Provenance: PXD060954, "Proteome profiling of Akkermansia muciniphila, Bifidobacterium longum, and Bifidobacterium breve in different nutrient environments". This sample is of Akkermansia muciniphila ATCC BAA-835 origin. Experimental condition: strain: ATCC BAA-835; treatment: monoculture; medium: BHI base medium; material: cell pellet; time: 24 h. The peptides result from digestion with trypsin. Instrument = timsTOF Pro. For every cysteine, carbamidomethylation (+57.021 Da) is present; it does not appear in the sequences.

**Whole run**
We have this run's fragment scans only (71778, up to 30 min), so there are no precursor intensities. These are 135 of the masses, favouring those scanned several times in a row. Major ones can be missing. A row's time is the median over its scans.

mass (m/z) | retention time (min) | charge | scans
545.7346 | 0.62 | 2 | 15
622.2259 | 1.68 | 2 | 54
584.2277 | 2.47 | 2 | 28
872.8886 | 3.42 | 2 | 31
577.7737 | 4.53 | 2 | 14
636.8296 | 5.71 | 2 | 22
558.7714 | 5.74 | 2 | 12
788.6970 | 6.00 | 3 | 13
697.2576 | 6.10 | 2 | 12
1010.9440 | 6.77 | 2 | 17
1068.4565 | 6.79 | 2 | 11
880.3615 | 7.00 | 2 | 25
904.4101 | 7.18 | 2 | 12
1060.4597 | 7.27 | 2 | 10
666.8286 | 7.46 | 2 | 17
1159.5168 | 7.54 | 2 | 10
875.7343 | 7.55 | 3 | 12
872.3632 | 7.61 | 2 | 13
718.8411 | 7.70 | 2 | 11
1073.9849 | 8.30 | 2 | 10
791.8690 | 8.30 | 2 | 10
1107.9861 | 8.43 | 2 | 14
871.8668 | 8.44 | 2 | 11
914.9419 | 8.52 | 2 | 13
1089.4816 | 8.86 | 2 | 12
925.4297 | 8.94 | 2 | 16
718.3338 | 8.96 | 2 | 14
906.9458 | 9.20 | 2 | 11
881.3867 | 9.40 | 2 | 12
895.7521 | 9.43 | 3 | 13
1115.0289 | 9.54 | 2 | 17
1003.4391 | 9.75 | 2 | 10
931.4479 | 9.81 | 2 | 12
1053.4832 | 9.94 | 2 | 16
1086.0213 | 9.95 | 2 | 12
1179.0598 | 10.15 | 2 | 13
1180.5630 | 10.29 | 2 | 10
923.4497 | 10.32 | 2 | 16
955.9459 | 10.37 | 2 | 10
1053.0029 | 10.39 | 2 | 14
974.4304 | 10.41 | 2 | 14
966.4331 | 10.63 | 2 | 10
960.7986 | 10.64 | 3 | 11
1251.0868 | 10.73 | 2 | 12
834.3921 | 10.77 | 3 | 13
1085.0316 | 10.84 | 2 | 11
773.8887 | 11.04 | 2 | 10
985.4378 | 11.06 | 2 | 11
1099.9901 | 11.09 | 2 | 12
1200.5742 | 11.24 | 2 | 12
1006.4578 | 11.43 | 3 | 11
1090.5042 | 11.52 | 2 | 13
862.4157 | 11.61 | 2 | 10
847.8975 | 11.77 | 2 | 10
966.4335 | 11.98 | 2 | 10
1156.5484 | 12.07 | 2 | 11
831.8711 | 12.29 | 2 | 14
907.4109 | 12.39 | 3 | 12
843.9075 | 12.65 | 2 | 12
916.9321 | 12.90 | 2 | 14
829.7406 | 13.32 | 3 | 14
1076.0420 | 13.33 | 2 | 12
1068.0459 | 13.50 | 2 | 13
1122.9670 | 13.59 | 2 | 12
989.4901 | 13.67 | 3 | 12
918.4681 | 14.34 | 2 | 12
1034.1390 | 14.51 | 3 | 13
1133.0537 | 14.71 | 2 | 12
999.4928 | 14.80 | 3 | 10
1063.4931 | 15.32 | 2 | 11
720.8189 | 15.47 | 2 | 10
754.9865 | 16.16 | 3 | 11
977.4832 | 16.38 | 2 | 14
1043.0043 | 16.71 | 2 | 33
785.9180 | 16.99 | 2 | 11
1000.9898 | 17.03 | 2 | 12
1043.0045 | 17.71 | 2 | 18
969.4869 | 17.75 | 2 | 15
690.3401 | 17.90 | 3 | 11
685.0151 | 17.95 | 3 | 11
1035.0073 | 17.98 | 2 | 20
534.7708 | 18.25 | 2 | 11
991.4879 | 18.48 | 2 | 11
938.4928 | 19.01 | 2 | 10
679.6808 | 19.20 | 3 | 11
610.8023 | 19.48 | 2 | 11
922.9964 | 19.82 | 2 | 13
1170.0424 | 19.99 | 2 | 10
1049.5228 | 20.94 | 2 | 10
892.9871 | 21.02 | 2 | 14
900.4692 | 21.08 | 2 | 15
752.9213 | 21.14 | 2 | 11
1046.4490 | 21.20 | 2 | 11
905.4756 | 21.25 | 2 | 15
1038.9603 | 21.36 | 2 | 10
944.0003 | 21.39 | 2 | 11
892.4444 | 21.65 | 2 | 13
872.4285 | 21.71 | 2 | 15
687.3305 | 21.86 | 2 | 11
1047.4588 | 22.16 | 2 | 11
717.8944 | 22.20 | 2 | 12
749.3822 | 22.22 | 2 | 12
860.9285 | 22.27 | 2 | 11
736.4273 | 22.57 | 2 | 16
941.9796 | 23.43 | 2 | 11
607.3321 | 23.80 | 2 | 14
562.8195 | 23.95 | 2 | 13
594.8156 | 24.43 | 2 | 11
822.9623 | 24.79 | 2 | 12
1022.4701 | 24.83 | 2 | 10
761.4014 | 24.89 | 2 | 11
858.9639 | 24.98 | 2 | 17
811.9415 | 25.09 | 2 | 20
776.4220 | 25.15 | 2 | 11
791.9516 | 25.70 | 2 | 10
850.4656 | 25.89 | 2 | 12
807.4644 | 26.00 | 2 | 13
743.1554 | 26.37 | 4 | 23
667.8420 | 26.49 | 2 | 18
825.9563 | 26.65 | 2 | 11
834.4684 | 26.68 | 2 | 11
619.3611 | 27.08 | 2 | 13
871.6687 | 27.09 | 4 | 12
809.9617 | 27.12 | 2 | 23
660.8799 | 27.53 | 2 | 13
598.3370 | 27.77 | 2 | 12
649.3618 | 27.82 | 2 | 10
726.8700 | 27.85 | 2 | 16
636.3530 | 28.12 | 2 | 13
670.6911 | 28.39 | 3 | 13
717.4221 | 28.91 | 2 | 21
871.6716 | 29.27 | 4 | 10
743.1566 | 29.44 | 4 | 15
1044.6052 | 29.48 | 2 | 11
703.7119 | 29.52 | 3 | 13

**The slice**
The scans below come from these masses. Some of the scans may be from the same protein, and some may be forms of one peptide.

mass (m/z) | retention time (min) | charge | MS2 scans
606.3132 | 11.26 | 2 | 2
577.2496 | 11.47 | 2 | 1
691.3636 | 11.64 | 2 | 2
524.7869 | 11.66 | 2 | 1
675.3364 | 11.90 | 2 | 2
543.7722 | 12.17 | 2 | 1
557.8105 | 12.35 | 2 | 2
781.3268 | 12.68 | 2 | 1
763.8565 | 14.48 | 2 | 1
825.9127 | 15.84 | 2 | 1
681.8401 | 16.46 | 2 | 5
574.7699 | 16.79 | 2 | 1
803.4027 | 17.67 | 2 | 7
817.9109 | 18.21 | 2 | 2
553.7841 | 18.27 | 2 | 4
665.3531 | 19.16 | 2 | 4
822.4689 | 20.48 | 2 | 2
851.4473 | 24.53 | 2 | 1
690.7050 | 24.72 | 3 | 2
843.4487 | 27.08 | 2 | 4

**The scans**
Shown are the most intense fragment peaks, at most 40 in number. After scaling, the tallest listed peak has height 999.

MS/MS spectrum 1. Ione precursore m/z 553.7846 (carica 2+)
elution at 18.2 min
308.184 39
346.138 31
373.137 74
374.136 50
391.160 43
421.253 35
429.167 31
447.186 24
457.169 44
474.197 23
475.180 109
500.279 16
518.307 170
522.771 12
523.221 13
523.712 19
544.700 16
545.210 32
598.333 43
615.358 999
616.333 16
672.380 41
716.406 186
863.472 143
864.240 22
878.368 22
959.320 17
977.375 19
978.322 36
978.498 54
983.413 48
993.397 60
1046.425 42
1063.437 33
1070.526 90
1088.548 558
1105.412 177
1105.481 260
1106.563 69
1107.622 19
Proposed peptide: QDFTPPFVR (confidence 99%)
Protein: NADH-quinone oxidoreductase subunit H (nuoH, B2ULY6)
Marked peaks:
- y3, 421.25
- y4, 518.31
- y5, 615.36
- y5 2+, 308.18
- y6, 716.41
- y7, 863.47
- y8, 978.50
- b3, 391.16
- y5-NH3, 598.33
- b3-NH3, 374.14
- b4-H2O, 474.20
- b4-NH3, 475.18
- prec, 1106.56

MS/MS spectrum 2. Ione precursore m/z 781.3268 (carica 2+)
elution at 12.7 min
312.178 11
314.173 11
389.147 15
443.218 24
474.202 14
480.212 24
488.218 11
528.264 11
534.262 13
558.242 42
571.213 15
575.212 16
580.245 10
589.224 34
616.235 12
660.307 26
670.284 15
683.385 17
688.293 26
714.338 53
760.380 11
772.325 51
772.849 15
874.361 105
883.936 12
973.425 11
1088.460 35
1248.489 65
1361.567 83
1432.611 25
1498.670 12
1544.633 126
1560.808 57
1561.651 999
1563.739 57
Proposed peptide: EALCDVCGVDMHR (confidence 99%)
Protein: CinA-like protein (Amuc_0430, B2UNF6)
Marked peaks:
- y2, 312.18
- y3, 443.22
- y4, 558.24
- y6, 714.34
- y7, 874.36
- y8, 973.43
- y9, 1088.46
- y10, 1248.49
- y11, 1361.57
- y12, 1432.61
- b3, 314.17
- b4, 474.20
- b5, 589.22
- b6, 688.29
- y10-NH3 2+, 616.24
- b5-H2O, 571.21
- b6-H2O, 670.28
- prec-H2O 2+, 772.33
- prec, 1561.65
- int LCD, 389.15
- int LCDV, 488.22

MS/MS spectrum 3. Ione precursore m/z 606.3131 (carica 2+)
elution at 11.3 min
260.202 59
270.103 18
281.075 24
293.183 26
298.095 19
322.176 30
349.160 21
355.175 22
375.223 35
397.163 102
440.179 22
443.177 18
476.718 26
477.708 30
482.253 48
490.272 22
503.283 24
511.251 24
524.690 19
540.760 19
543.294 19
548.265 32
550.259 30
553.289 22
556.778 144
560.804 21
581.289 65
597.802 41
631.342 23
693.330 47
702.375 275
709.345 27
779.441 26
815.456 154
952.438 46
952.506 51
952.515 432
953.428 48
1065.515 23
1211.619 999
Proposed peptide: VCHLAQQDLK (confidence 99%)
Protein: CinA-like protein (Amuc_0430, B2UNF6)
Marked peaks:
- y2, 260.20
- y3, 375.22
- y4, 503.28
- y5, 631.34
- y6, 702.38
- y7, 815.46
- y8, 952.52
- y9 2+, 556.78
- b3, 397.16
- b5, 581.29
- b6, 709.35
- b6 2+, 355.18
- b8, 952.44
- b8 2+, 476.72
- b9, 1065.52
- y9-NH3 2+, 548.27
- a5, 553.29
- prec-NH3 2+, 597.80
- prec, 1211.62
- int CH-CO, 270.10
- int CH, 298.10

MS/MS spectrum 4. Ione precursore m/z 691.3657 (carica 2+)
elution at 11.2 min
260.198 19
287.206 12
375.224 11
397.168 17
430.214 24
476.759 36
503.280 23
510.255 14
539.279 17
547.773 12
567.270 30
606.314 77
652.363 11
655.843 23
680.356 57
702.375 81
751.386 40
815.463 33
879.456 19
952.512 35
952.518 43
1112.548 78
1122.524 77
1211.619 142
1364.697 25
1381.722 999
Against scan 3, the neutral mass is about 170.11 Da heavier. Recurring here: that scan's y2, y3, y4, y6, y7 and y8. Moved by the same mass: scan 3's b3 to 567.27 (b5 here), b5 to 751.39 (b7 here), b6 to 879.46 (b8 here), b8 to 1122.52 (b10 here).
Proposed peptide: AVVCHLAQQDLK (confidence 99%)
Protein: CinA-like protein (Amuc_0430, B2UNF6)
Marked peaks:
- y2, 260.20
- y3, 375.22
- y4, 503.28
- y6, 702.38
- y7, 815.46
- y8, 952.52
- y8 2+, 476.76
- y9, 1112.55
- y10, 1211.62
- y10 2+, 606.31
- y11 2+, 655.84
- b4, 430.21
- b5, 567.27
- b6, 680.36
- b7, 751.39
- b8, 879.46
- b10, 1122.52
- y9-H2O 2+, 547.77
- a5, 539.28
- a6, 652.36
- prec, 1381.72
- int VCH, 397.17

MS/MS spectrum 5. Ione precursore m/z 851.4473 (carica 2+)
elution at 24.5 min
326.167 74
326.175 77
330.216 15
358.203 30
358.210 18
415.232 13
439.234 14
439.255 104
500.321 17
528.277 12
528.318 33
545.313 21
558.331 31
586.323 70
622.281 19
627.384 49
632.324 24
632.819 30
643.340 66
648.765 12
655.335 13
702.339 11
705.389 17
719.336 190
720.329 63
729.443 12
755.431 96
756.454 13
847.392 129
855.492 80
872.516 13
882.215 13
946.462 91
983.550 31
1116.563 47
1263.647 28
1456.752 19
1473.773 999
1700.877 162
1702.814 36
Proposed peptide: DIPIFGLVQPM[Oxidation]VDGGK (confidence 99%)
Protein: NADH-quinone oxidoreductase subunit H (nuoH, B2ULY6)
Marked peaks:
- y6, 622.28
- y7, 719.34
- y8, 847.39
- y9, 946.46
- y11, 1116.56
- y12, 1263.65
- y12 2+, 632.32
- y14, 1473.77
- b3, 326.18
- b4, 439.26
- b5, 586.32
- b6, 643.34
- b8, 855.49
- b9, 983.55
- y7-CH4SO, 655.34
- y14-NH3, 1456.75
- int PIF, 358.21
- int PIFG, 415.23
- int PIFGL, 528.32
- int PIFGLV, 627.38

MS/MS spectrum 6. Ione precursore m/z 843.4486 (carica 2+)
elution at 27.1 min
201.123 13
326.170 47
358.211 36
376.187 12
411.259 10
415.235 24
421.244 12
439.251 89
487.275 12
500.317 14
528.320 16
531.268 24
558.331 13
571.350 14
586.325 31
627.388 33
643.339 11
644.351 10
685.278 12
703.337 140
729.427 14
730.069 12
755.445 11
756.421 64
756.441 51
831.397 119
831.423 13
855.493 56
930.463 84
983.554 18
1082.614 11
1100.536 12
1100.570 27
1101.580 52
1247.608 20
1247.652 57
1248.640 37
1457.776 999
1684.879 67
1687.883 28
Compared with scan 5, this peptide measures about 16.00 Da lighter. Recurring here: that scan's b3, b4, b5, b6, b8 and b9. Moved by the same mass: scan 5's y7 to 703.34, y8 to 831.40, y9 to 930.46, y11 to 1100.57, y12 to 1247.65.
Proposed peptide: DIPIFGLVQPMVDGGK (confidence 99%)
Protein: NADH-quinone oxidoreductase subunit H (nuoH, B2ULY6)
Marked peaks:
- y4, 376.19
- y7, 703.34
- y8, 831.40
- y9, 930.46
- y11, 1100.57
- y12, 1247.65
- y14, 1457.78
- b3, 326.17
- b4, 439.25
- b5, 586.33
- b6, 643.34
- b7, 756.42
- b8, 855.49
- b9, 983.55
- b4-H2O, 421.24
- a2, 201.12
- a4, 411.26
- int PIF, 358.21
- int PIFG, 415.24
- int PIFGLV, 627.39

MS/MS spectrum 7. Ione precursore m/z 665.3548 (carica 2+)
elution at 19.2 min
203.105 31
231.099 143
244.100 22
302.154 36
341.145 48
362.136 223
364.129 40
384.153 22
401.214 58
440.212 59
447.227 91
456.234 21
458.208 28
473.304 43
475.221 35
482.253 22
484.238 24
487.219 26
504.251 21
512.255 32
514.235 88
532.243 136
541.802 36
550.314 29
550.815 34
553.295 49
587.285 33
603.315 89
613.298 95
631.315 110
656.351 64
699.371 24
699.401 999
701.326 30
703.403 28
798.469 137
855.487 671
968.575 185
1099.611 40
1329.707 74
Proposed peptide: TEMLGVPENVLK (confidence 99%)
Protein: CinA-like protein (Amuc_0430, B2UNF6)
Marked peaks:
- y4, 473.30
- y6, 699.40
- y7, 798.47
- y8, 855.49
- y9, 968.58
- y10, 1099.61
- y10 2+, 550.31
- b2, 231.10
- b3, 362.14
- b4, 475.22
- b5, 532.24
- b6, 631.32
- y10-NH3 2+, 541.80
- b5-H2O, 514.24
- b6-H2O, 613.30
- a2, 203.11
- a4, 447.23
- a6, 603.32
- prec-H2O 2+, 656.35
- prec, 1329.71
- int MLG, 302.15
- int PEN, 341.15
- int VPEN, 440.21
- int PENVL, 553.30
- y10 2+ 13C, 550.82

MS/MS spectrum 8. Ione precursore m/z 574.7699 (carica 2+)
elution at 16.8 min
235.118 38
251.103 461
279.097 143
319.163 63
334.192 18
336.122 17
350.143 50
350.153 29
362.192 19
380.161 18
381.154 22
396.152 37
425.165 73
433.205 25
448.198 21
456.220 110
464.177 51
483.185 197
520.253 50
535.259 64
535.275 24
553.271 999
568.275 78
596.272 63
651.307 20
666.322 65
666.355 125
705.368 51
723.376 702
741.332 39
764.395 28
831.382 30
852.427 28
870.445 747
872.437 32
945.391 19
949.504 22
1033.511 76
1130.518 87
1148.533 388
Proposed peptide: DYFGLPHDGK (confidence 99%)
Protein: NADH-quinone oxidoreductase subunit H (nuoH, B2ULY6)
Marked peaks:
- y3, 319.16
- y4, 456.22
- y5, 553.27
- y6, 666.36
- y7, 723.38
- y7 2+, 362.19
- y8, 870.45
- y9, 1033.51
- b2, 279.10
- b4, 483.19
- b5, 596.27
- y5-H2O, 535.26
- y7-H2O, 705.37
- y8-H2O, 852.43
- a2, 251.10
- a5, 568.28
- prec, 1148.53
- int PH, 235.12
- int PHD, 350.14

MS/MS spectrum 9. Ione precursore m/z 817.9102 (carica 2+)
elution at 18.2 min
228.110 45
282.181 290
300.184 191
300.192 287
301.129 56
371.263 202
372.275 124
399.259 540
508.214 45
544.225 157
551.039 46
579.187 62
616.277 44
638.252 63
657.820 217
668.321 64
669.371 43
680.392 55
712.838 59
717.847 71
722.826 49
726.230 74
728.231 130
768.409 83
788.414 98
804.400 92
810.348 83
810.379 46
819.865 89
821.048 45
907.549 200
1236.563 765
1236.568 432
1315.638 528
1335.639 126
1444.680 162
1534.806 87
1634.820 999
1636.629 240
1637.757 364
Proposed peptide: VTVVPDGYAINEAMR (confidence 90%)
Protein: CinA-like protein (Amuc_0430, B2UNF6)
Marked peaks:
- y7, 804.40
- y11, 1236.57
- y12, 1335.64
- y12 2+, 668.32
- y13 2+, 717.85
- b3, 300.19
- b4, 399.26
- b3-H2O, 282.18
- a4, 371.26
- prec, 1634.82

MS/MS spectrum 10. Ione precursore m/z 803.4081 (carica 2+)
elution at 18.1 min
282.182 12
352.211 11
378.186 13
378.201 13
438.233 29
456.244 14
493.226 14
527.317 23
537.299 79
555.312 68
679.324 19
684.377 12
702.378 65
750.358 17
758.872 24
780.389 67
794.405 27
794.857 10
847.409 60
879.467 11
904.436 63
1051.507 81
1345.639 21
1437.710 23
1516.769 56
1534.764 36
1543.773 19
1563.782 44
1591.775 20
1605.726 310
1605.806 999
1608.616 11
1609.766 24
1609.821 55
Proposed peptide: APLSSVFGPASVDSSGK (confidence 99%)
Protein: Multifunctional fusion protein (rho, A0AAP8T940)
Marked peaks:
- y4, 378.20
- y5, 493.23
- y7, 679.32
- y8, 750.36
- y9, 847.41
- y10, 904.44
- y11, 1051.51
- y15, 1437.71
- y16, 1534.76
- b3, 282.18
- b5, 456.24
- b6, 555.31
- b7, 702.38
- y16-H2O, 1516.77
- y16-H2O 2+, 758.87
- b5-H2O, 438.23
- b6-H2O, 537.30
- b7-H2O, 684.38
- a6, 527.32
- prec-H2O 2+, 794.41
- prec, 1605.81

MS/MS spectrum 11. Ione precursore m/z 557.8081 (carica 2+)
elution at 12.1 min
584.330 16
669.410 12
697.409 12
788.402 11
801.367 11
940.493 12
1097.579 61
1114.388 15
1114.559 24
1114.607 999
Proposed peptide: RVAAWIQDR (confidence 90%)
Protein: NADH-quinone oxidoreductase subunit H (nuoH, B2ULY6)
Marked peaks:
- y6, 788.40
- b5, 584.33
- b6, 697.41
- b8, 940.49
- prec, 1114.61

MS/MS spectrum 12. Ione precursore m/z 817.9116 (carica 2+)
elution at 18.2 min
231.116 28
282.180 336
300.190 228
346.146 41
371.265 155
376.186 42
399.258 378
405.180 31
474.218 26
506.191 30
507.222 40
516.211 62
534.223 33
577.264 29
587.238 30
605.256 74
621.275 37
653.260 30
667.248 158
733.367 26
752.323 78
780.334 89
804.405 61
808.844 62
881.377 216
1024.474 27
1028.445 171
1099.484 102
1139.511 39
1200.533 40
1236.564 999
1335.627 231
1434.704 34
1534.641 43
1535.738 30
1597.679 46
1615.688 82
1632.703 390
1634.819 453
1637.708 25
The same precursor as scan 9 and at about the same time. Recurring here: that scan's b3, b4, y7, y11 and y12.
Proposed peptide: VTVVPDGYAINEAMR (confidence 99%)
Protein: CinA-like protein (Amuc_0430, B2UNF6)
Marked peaks:
- y6, 733.37
- y7, 804.41
- y9, 1024.47
- y10, 1139.51
- y11, 1236.56
- y12, 1335.63
- y13, 1434.70
- y14, 1535.74
- b3, 300.19
- b4, 399.26
- b3-H2O, 282.18
- a4, 371.27
- prec, 1634.82
Probable co-eluting peptide: VMDSTAFTLCMDNK [z=2] - b2 231.12, y4 507.22, b5 534.22, b6 605.26, y5 667.25, b7 752.32, y6 780.33, y7 881.38, y8 1028.45, y9 1099.48, y10 1200.53

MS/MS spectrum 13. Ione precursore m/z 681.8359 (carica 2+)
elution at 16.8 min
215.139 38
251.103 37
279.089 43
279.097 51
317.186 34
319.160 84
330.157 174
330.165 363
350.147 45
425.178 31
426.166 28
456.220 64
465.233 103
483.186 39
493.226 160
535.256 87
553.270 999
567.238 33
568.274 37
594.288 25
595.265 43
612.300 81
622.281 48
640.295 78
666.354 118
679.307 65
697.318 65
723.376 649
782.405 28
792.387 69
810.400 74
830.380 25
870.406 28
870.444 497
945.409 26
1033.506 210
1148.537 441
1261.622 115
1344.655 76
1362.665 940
Against scan 8, this peptide measures about 214.13 Da heavier. Shared peaks include that scan's y3, y4, y5, y6, y7, y8 and y9. Moved by the same mass: scan 8's b2 to 493.23 (b4 here), b4 to 697.32 (b6 here), b5 to 810.40 (b7 here).
Proposed peptide: TLDYFGLPHDGK (confidence 99%)
Protein: NADH-quinone oxidoreductase subunit H (nuoH, B2ULY6)
Marked peaks:
- y3, 319.16
- y4, 456.22
- y5, 553.27
- y6, 666.35
- y7, 723.38
- y8, 870.44
- y9, 1033.51
- y10, 1148.54
- y11, 1261.62
- b2, 215.14
- b3, 330.17
- b4, 493.23
- b5, 640.30
- b6, 697.32
- b7, 810.40
- y5-H2O, 535.26
- b5-H2O, 622.28
- b6-H2O, 679.31
- b7-H2O, 792.39
- a4, 465.23
- a5, 612.30
- a7, 782.41
- prec, 1362.67
- int DY-CO, 251.10
- int DY, 279.10
- int PHD, 350.15
- int DYF, 426.17
- int DYFG, 483.19

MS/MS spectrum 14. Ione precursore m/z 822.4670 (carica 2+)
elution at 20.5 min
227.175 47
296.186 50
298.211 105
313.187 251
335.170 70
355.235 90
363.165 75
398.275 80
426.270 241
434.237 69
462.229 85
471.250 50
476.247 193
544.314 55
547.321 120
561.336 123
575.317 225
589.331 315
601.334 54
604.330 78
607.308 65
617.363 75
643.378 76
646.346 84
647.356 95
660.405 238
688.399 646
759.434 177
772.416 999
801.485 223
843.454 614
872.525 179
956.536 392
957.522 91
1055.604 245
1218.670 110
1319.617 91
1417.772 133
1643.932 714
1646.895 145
Proposed peptide: ILAGAYVLAPAGASLEK (confidence 99%)
Protein: CinA-like protein (Amuc_0430, B2UNF6)
Marked peaks:
- y6, 604.33
- y8, 772.42
- y9, 843.45
- y10, 956.54
- y11, 1055.60
- y12, 1218.67
- y15, 1417.77
- b2, 227.18
- b3, 298.21
- b4, 355.24
- b5, 426.27
- b6, 589.33
- b7, 688.40
- b8, 801.49
- b9, 872.53
- y12-NH3 2+, 601.33
- a5, 398.28
- a6, 561.34
- a7, 660.41
- prec, 1643.93
- int LAGA, 313.19
- int AGAY, 363.17

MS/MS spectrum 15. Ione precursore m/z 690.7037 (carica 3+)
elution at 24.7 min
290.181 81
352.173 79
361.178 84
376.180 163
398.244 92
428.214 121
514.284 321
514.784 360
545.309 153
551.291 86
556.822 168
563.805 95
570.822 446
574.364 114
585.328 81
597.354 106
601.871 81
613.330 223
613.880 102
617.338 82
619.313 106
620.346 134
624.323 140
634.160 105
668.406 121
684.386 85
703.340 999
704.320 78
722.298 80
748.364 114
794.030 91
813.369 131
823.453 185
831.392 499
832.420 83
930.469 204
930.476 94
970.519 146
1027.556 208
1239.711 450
Relative to scan 6, this peptide measures about 384.21 Da heavier. Shared peaks include that scan's y4, y7, y8 and y9. Shifted by that mass: scan 6's b4 to 823.45 (b7 here), b5 to 970.52 (b8 here), b6 to 1027.56 (b9 here), b8 to 1239.71 (b11 here).
Proposed peptide: LDRDIPIFGLVQPMVDGGK (confidence 90%)
Protein: NADH-quinone oxidoreductase subunit H (nuoH, B2ULY6)
Marked peaks:
- y4, 376.18
- y7, 703.34
- y7 2+, 352.17
- y8, 831.39
- y9, 930.47
- y12 2+, 624.32
- b5, 613.33
- b7, 823.45
- b8, 970.52
- b9, 1027.56
- b9 2+, 514.28
- b10 2+, 570.82
- b11, 1239.71
- b12 2+, 684.39
- b9 2+ 13C, 514.78

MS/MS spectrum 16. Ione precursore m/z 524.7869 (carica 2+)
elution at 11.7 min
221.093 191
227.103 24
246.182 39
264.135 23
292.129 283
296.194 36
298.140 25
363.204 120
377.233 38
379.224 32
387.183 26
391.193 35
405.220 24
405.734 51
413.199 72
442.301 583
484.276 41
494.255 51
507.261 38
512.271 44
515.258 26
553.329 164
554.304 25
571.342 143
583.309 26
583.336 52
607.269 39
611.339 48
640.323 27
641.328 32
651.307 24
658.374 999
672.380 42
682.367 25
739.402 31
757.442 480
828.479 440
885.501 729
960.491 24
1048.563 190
Proposed peptide: YGAVSEPVVK (confidence 99%)
Protein: CinA-like protein (Amuc_0430, B2UNF6)
Marked peaks:
- y2, 246.18
- y4, 442.30
- y5, 571.34
- y6, 658.37
- y7, 757.44
- y7 2+, 379.22
- y8, 828.48
- y9, 885.50
- b2, 221.09
- b3, 292.13
- b4, 391.19
- b6, 607.27
- y5-H2O, 553.33
- y8-H2O 2+, 405.73
- a3, 264.14
- a4, 363.20
- prec, 1048.56
- int EP, 227.10
- int PVV, 296.19
- int AVSE, 387.18
- int VSEP, 413.20

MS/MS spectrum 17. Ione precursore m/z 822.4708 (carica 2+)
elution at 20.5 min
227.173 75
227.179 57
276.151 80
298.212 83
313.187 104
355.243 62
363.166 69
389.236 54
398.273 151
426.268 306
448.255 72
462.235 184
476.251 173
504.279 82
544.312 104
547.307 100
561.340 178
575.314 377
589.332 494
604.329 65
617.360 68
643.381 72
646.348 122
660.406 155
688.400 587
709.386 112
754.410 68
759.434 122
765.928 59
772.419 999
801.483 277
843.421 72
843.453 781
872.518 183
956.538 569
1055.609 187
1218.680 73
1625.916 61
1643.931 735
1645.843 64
The same precursor as scan 14 and at about the same time. Recurring here: that scan's b8, b9, y6, y8, y9, y10, y11 and y12.
Proposed peptide: ILAGAYVLAPAGASLEK (confidence 99%)
Protein: CinA-like protein (Amuc_0430, B2UNF6)
Marked peaks:
- y2, 276.15
- y3, 389.24
- y5, 547.31
- y6, 604.33
- y8, 772.42
- y9, 843.45
- y10, 956.54
- y11, 1055.61
- y12, 1218.68
- y15 2+, 709.39
- y16 2+, 765.93
- b2, 227.17
- b3, 298.21
- b5, 426.27
- b6, 589.33
- b7, 688.40
- b8, 801.48
- b9, 872.52
- y8-H2O, 754.41
- a5, 398.27
- a6, 561.34
- a7, 660.41
- prec, 1643.93
- int LAGA, 313.19
- int AGAY, 363.17

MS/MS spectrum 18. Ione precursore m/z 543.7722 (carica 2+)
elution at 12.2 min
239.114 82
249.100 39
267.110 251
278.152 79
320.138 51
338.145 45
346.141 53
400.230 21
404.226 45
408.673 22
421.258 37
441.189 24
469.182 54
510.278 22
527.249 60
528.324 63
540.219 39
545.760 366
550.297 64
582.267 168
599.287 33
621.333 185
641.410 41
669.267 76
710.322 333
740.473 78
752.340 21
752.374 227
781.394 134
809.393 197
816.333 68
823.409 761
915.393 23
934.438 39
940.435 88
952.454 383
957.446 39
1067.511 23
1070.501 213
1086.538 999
Proposed peptide: FRYDQVMK (confidence 95%)
Protein: NADH-quinone oxidoreductase subunit H (nuoH, B2ULY6)
Marked peaks:
- y2, 278.15
- b4, 582.27
- b5, 710.32
- b6, 809.39
- b7, 940.44
- a6, 781.39
- prec, 1086.54
Probable co-eluting peptide: DMVVLKPQR [z=2] - b3 346.14, y3 400.23, y4 528.32, y5 641.41, y6 740.47

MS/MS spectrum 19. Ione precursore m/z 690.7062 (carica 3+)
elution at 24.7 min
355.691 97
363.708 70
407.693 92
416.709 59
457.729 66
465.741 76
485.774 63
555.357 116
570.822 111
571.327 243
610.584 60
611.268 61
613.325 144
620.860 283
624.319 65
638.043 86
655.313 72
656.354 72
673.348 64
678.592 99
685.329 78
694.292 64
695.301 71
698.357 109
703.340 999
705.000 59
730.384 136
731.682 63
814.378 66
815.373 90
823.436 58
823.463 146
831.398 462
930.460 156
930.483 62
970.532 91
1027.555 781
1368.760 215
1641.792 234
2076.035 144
The same precursor as scan 15 and at about the same time. Recurring here: scan 15's b7, b8, b9, b10 2+, y7, y8, y9 and y12 2+.
Proposed peptide: LDRDIPIFGLVQPMVDGGK (confidence 90%)
Protein: NADH-quinone oxidoreductase subunit H (nuoH, B2ULY6)
Marked peaks:
- y7, 703.34
- y8, 831.40
- y9, 930.46
- y9 2+, 465.74
- y12 2+, 624.32
- b5, 613.33
- b6 2+, 355.69
- b7, 823.46
- b8, 970.53
- b8 2+, 485.77
- b9, 1027.56
- b10 2+, 570.82
- y7-H2O, 685.33
- y8-NH3, 814.38
- y8-NH3 2+, 407.69

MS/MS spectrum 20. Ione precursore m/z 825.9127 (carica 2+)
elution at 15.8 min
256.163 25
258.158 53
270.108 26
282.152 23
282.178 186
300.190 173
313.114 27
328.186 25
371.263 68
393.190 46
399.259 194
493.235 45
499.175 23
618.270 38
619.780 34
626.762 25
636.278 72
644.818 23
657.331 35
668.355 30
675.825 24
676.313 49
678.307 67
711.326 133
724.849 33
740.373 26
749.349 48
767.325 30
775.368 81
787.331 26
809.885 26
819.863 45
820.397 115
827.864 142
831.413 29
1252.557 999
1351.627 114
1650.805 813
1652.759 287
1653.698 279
Relative to scan 12, this peptide measures about 16.00 Da heavier. Recurring here: that scan's b3 and b4. Shifted by that mass: scan 12's y7 to 820.40, y11 to 1252.56, y12 to 1351.63.
Proposed peptide: VTVVPDGYAINEAM[Oxidation]R (confidence 99%)
Protein: CinA-like protein (Amuc_0430, B2UNF6)
Marked peaks:
- y3, 393.19
- y5, 636.28
- y6, 749.35
- y7, 820.40
- y11, 1252.56
- y12, 1351.63
- y12 2+, 676.31
- b3, 300.19
- b4, 399.26
- b7, 668.36
- b8, 831.41
- y5-H2O, 618.27
- b3-H2O, 282.18
- a4, 371.26
- prec, 1650.81
- int PDG, 270.11

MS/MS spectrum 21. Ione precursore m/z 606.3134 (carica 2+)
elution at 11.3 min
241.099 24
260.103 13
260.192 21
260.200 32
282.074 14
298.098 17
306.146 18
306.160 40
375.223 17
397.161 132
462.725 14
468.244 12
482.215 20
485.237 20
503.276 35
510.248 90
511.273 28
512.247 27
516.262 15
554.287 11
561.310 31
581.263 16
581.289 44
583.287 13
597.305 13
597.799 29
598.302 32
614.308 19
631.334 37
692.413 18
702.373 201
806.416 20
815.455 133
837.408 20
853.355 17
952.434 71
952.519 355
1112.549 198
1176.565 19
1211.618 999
Same precursor as scan 3 and at about the same time. Shared peaks include scan 3's b8, y2, y3, y4, y5, y6, y7 and y8.
Proposed peptide: VCHLAQQDLK (confidence 99%)
Protein: CinA-like protein (Amuc_0430, B2UNF6)
Marked peaks:
- y2, 260.20
- y3, 375.22
- y4, 503.28
- y5, 631.33
- y6, 702.37
- y7, 815.46
- y8, 952.52
- y9, 1112.55
- b2, 260.10
- b3, 397.16
- b4, 510.25
- b5, 581.29
- b7, 837.41
- b8, 952.43
- y5-NH3, 614.31
- y8-NH3 2+, 468.24
- prec-H2O 2+, 597.31
- prec-NH3 2+, 597.80
- prec, 1211.62
- int CH, 298.10
- int CHLA, 482.22
- int QQDL, 485.24
- prec-NH3 2+ 13C, 598.30

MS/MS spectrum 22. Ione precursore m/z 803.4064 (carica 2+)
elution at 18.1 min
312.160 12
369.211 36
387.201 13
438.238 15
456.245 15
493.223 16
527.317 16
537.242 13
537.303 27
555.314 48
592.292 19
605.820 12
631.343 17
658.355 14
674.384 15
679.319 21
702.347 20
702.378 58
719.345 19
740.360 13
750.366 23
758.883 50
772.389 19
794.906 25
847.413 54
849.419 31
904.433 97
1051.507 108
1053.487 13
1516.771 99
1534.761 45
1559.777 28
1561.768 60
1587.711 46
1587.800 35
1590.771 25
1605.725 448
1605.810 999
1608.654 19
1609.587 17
The same precursor as scan 10 and at about the same time. Shared peaks include that scan's b7, y5, y7, y8, y9, y10, y11 and y16.
Proposed peptide: APLSSVFGPASVDSSGK (confidence 99%)
Protein: Multifunctional fusion protein (rho, A0AAP8T940)
Marked peaks:
- y5, 493.22
- y6, 592.29
- y7, 679.32
- y8, 750.37
- y9, 847.41
- y10, 904.43
- y11, 1051.51
- y16, 1534.76
- b4, 369.21
- b5, 456.25
- b6, 555.31
- b7, 702.38
- y16-H2O, 1516.77
- y16-H2O 2+, 758.88
- b5-H2O, 438.24
- b6-H2O, 537.30
- a6, 527.32
- a7, 674.38
- prec-NH3 2+, 794.91
- prec, 1605.81
- int PLSSVF, 631.34

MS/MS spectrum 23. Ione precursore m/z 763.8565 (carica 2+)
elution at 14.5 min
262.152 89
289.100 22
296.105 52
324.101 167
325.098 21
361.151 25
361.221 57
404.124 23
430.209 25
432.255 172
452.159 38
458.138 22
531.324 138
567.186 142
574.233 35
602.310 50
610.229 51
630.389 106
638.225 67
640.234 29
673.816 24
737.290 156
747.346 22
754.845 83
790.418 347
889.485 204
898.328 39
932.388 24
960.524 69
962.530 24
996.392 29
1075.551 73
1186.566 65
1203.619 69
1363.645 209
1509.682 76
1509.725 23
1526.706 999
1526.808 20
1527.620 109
Proposed peptide: YCQDAVCVVAVSR (confidence 99%)
Protein: Multifunctional fusion protein (rho, A0AAP8T940)
Marked peaks:
- y2, 262.15
- y3, 361.22
- y4, 432.26
- y5, 531.32
- y6, 630.39
- y7, 790.42
- y8, 889.49
- y9, 960.52
- y10, 1075.55
- y11, 1203.62
- y11 2+, 602.31
- y12, 1363.65
- b2, 324.10
- b3, 452.16
- b4, 567.19
- b5, 638.23
- b6, 737.29
- b8, 996.39
- y11-NH3, 1186.57
- y12-NH3 2+, 673.82
- a2, 296.11
- a5, 610.23
- prec-H2O 2+, 754.85
- prec, 1526.71
- int CQD, 404.12
- int AVCV, 430.21

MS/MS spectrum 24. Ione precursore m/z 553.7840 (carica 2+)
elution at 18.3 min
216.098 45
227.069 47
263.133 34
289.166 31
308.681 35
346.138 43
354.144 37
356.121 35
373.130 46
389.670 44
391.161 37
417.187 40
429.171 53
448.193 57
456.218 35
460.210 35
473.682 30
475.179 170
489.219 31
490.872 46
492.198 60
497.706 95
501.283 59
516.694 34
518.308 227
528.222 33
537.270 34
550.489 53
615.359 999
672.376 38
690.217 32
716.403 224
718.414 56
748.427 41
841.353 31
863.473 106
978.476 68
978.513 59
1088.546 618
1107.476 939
The same precursor as scan 1 and at about the same time. Recurring here: that scan's b3, y4, y5, y6, y7 and y8.
Proposed peptide: QDFTPPFVR (confidence 99%)
Protein: NADH-quinone oxidoreductase subunit H (nuoH, B2ULY6)
Marked peaks:
- y4, 518.31
- y5, 615.36
- y6, 716.40
- y7, 863.47
- y8, 978.51
- b3, 391.16
- y4-NH3, 501.28
- b2-NH3, 227.07
- b4-NH3, 475.18
- a2, 216.10

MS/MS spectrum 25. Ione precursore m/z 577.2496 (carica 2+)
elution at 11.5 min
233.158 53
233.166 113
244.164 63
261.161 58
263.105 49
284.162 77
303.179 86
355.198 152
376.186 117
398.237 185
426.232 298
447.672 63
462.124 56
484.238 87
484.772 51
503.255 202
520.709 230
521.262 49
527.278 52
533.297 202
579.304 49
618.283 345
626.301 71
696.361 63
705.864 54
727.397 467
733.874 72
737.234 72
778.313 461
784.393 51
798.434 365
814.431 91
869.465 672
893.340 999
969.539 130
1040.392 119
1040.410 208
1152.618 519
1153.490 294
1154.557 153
Proposed peptide: LFDCDAEAGR (confidence 99%)
Protein: Multifunctional fusion protein (rho, A0AAP8T940)
Marked peaks:
- y3, 303.18
- y5, 503.26
- y6, 618.28
- y7, 778.31
- y8, 893.34
- y9, 1040.41
- y9 2+, 520.71
- b2, 261.16
- b3, 376.19
- a2, 233.17
- prec, 1153.49
Probable co-eluting peptide: SPVAAPESAVPK [z=2] - y2 244.16, b3 284.16, b4 355.20, b5 426.23, y7 727.40, y8 798.43

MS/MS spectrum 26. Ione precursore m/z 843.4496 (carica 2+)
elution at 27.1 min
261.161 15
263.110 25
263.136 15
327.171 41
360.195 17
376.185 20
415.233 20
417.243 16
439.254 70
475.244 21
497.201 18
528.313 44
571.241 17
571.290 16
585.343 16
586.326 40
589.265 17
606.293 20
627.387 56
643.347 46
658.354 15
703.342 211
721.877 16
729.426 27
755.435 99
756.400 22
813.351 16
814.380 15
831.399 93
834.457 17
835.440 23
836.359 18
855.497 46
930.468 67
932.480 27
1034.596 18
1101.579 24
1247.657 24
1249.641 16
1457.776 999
Same precursor as scan 6 and at about the same time. Recurring here: that scan's b6, b8, y4, y7, y8, y9, y12 and y14.
Proposed peptide: DIPIFGLVQPMVDGGK (confidence 99%)
Protein: NADH-quinone oxidoreductase subunit H (nuoH, B2ULY6)
Marked peaks:
- y4, 376.19
- y5, 475.24
- y6, 606.29
- y7, 703.34
- y8, 831.40
- y9, 930.47
- y12, 1247.66
- y14, 1457.78
- b4, 439.25
- b5, 586.33
- b6, 643.35
- b8, 855.50
- y6-NH3, 589.27
- y8-NH3, 814.38
- prec-H2O 2+, 834.46
- int IF, 261.16
- int PIFG, 415.23
- int PIFGLV, 627.39

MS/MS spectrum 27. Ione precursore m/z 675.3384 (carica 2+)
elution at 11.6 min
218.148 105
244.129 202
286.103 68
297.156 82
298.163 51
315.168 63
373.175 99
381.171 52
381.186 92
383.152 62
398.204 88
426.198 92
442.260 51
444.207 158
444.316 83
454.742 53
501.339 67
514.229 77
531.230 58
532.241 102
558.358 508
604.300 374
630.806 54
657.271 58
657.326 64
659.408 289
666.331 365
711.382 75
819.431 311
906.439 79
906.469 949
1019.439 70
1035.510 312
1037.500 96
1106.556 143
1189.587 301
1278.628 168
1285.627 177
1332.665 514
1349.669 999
Proposed peptide: AATAESCTGGLIAK (confidence 99%)
Protein: CinA-like protein (Amuc_0430, B2UNF6)
Marked peaks:
- y2, 218.15
- y4, 444.32
- y5, 501.34
- y6, 558.36
- y7, 659.41
- y8, 819.43
- y9, 906.47
- y10, 1035.51
- y11, 1106.56
- y12 2+, 604.30
- y13, 1278.63
- b3, 244.13
- b4, 315.17
- b5, 444.21
- b11, 1019.44
- y12-H2O, 1189.59
- y13-H2O 2+, 630.81
- b4-H2O, 297.16
- b5-H2O, 426.20
- prec-H2O 2+, 666.33
- prec, 1349.67

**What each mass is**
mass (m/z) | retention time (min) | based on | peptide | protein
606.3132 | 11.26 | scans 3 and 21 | VCHLAQQDLK | Amuc_0430
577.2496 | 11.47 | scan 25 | LFDCDAEAGR | rho
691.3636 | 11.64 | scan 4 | AVVCHLAQQDLK | Amuc_0430
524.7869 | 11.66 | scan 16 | YGAVSEPVVK | Amuc_0430
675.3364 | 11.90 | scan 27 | AATAESCTGGLIAK | Amuc_0430
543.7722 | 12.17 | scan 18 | FRYDQVMK | nuoH
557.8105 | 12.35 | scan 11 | RVAAWIQDR | nuoH
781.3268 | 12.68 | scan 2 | EALCDVCGVDMHR | Amuc_0430
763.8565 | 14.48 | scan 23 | YCQDAVCVVAVSR | rho
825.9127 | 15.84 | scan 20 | VTVVPDGYAINEAM[Oxidation]R | Amuc_0430
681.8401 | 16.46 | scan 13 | TLDYFGLPHDGK | nuoH
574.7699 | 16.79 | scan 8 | DYFGLPHDGK | nuoH
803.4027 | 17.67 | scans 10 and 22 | APLSSVFGPASVDSSGK | rho
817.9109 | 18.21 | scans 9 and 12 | VTVVPDGYAINEAMR | Amuc_0430
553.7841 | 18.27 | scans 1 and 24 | QDFTPPFVR | nuoH
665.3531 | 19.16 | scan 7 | TEMLGVPENVLK | Amuc_0430
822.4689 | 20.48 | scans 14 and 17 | ILAGAYVLAPAGASLEK | Amuc_0430
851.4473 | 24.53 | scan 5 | DIPIFGLVQPM[Oxidation]VDGGK | nuoH
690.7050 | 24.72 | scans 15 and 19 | LDRDIPIFGLVQPMVDGGK | nuoH
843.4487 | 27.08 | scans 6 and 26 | DIPIFGLVQPMVDGGK | nuoH

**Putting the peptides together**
- Scans 1, 5, 6, 8, 11, 13, 15, 18, 19, 24 and 26: 7 peptides of NADH-quinone oxidoreductase subunit H (nuoH, B2ULY6). These scans cover residues 48-56, 83-94, 104-122, 127-135 and 390-397 of its 422 residues.
- Scans 2, 3, 4, 7, 9, 12, 14, 16, 17, 20, 21 and 27: 8 peptides of CinA-like protein (Amuc_0430, B2UNF6). These scans cover residues 42-56, 81-93, 241-283, 308-319 and 321-330 of its 414 residues.
- Scans 10, 22, 23 and 25: 3 peptides of Multifunctional fusion protein (rho, A0AAP8T940). These scans cover residues 31-40, 49-65 and 127-139 of its 673 residues.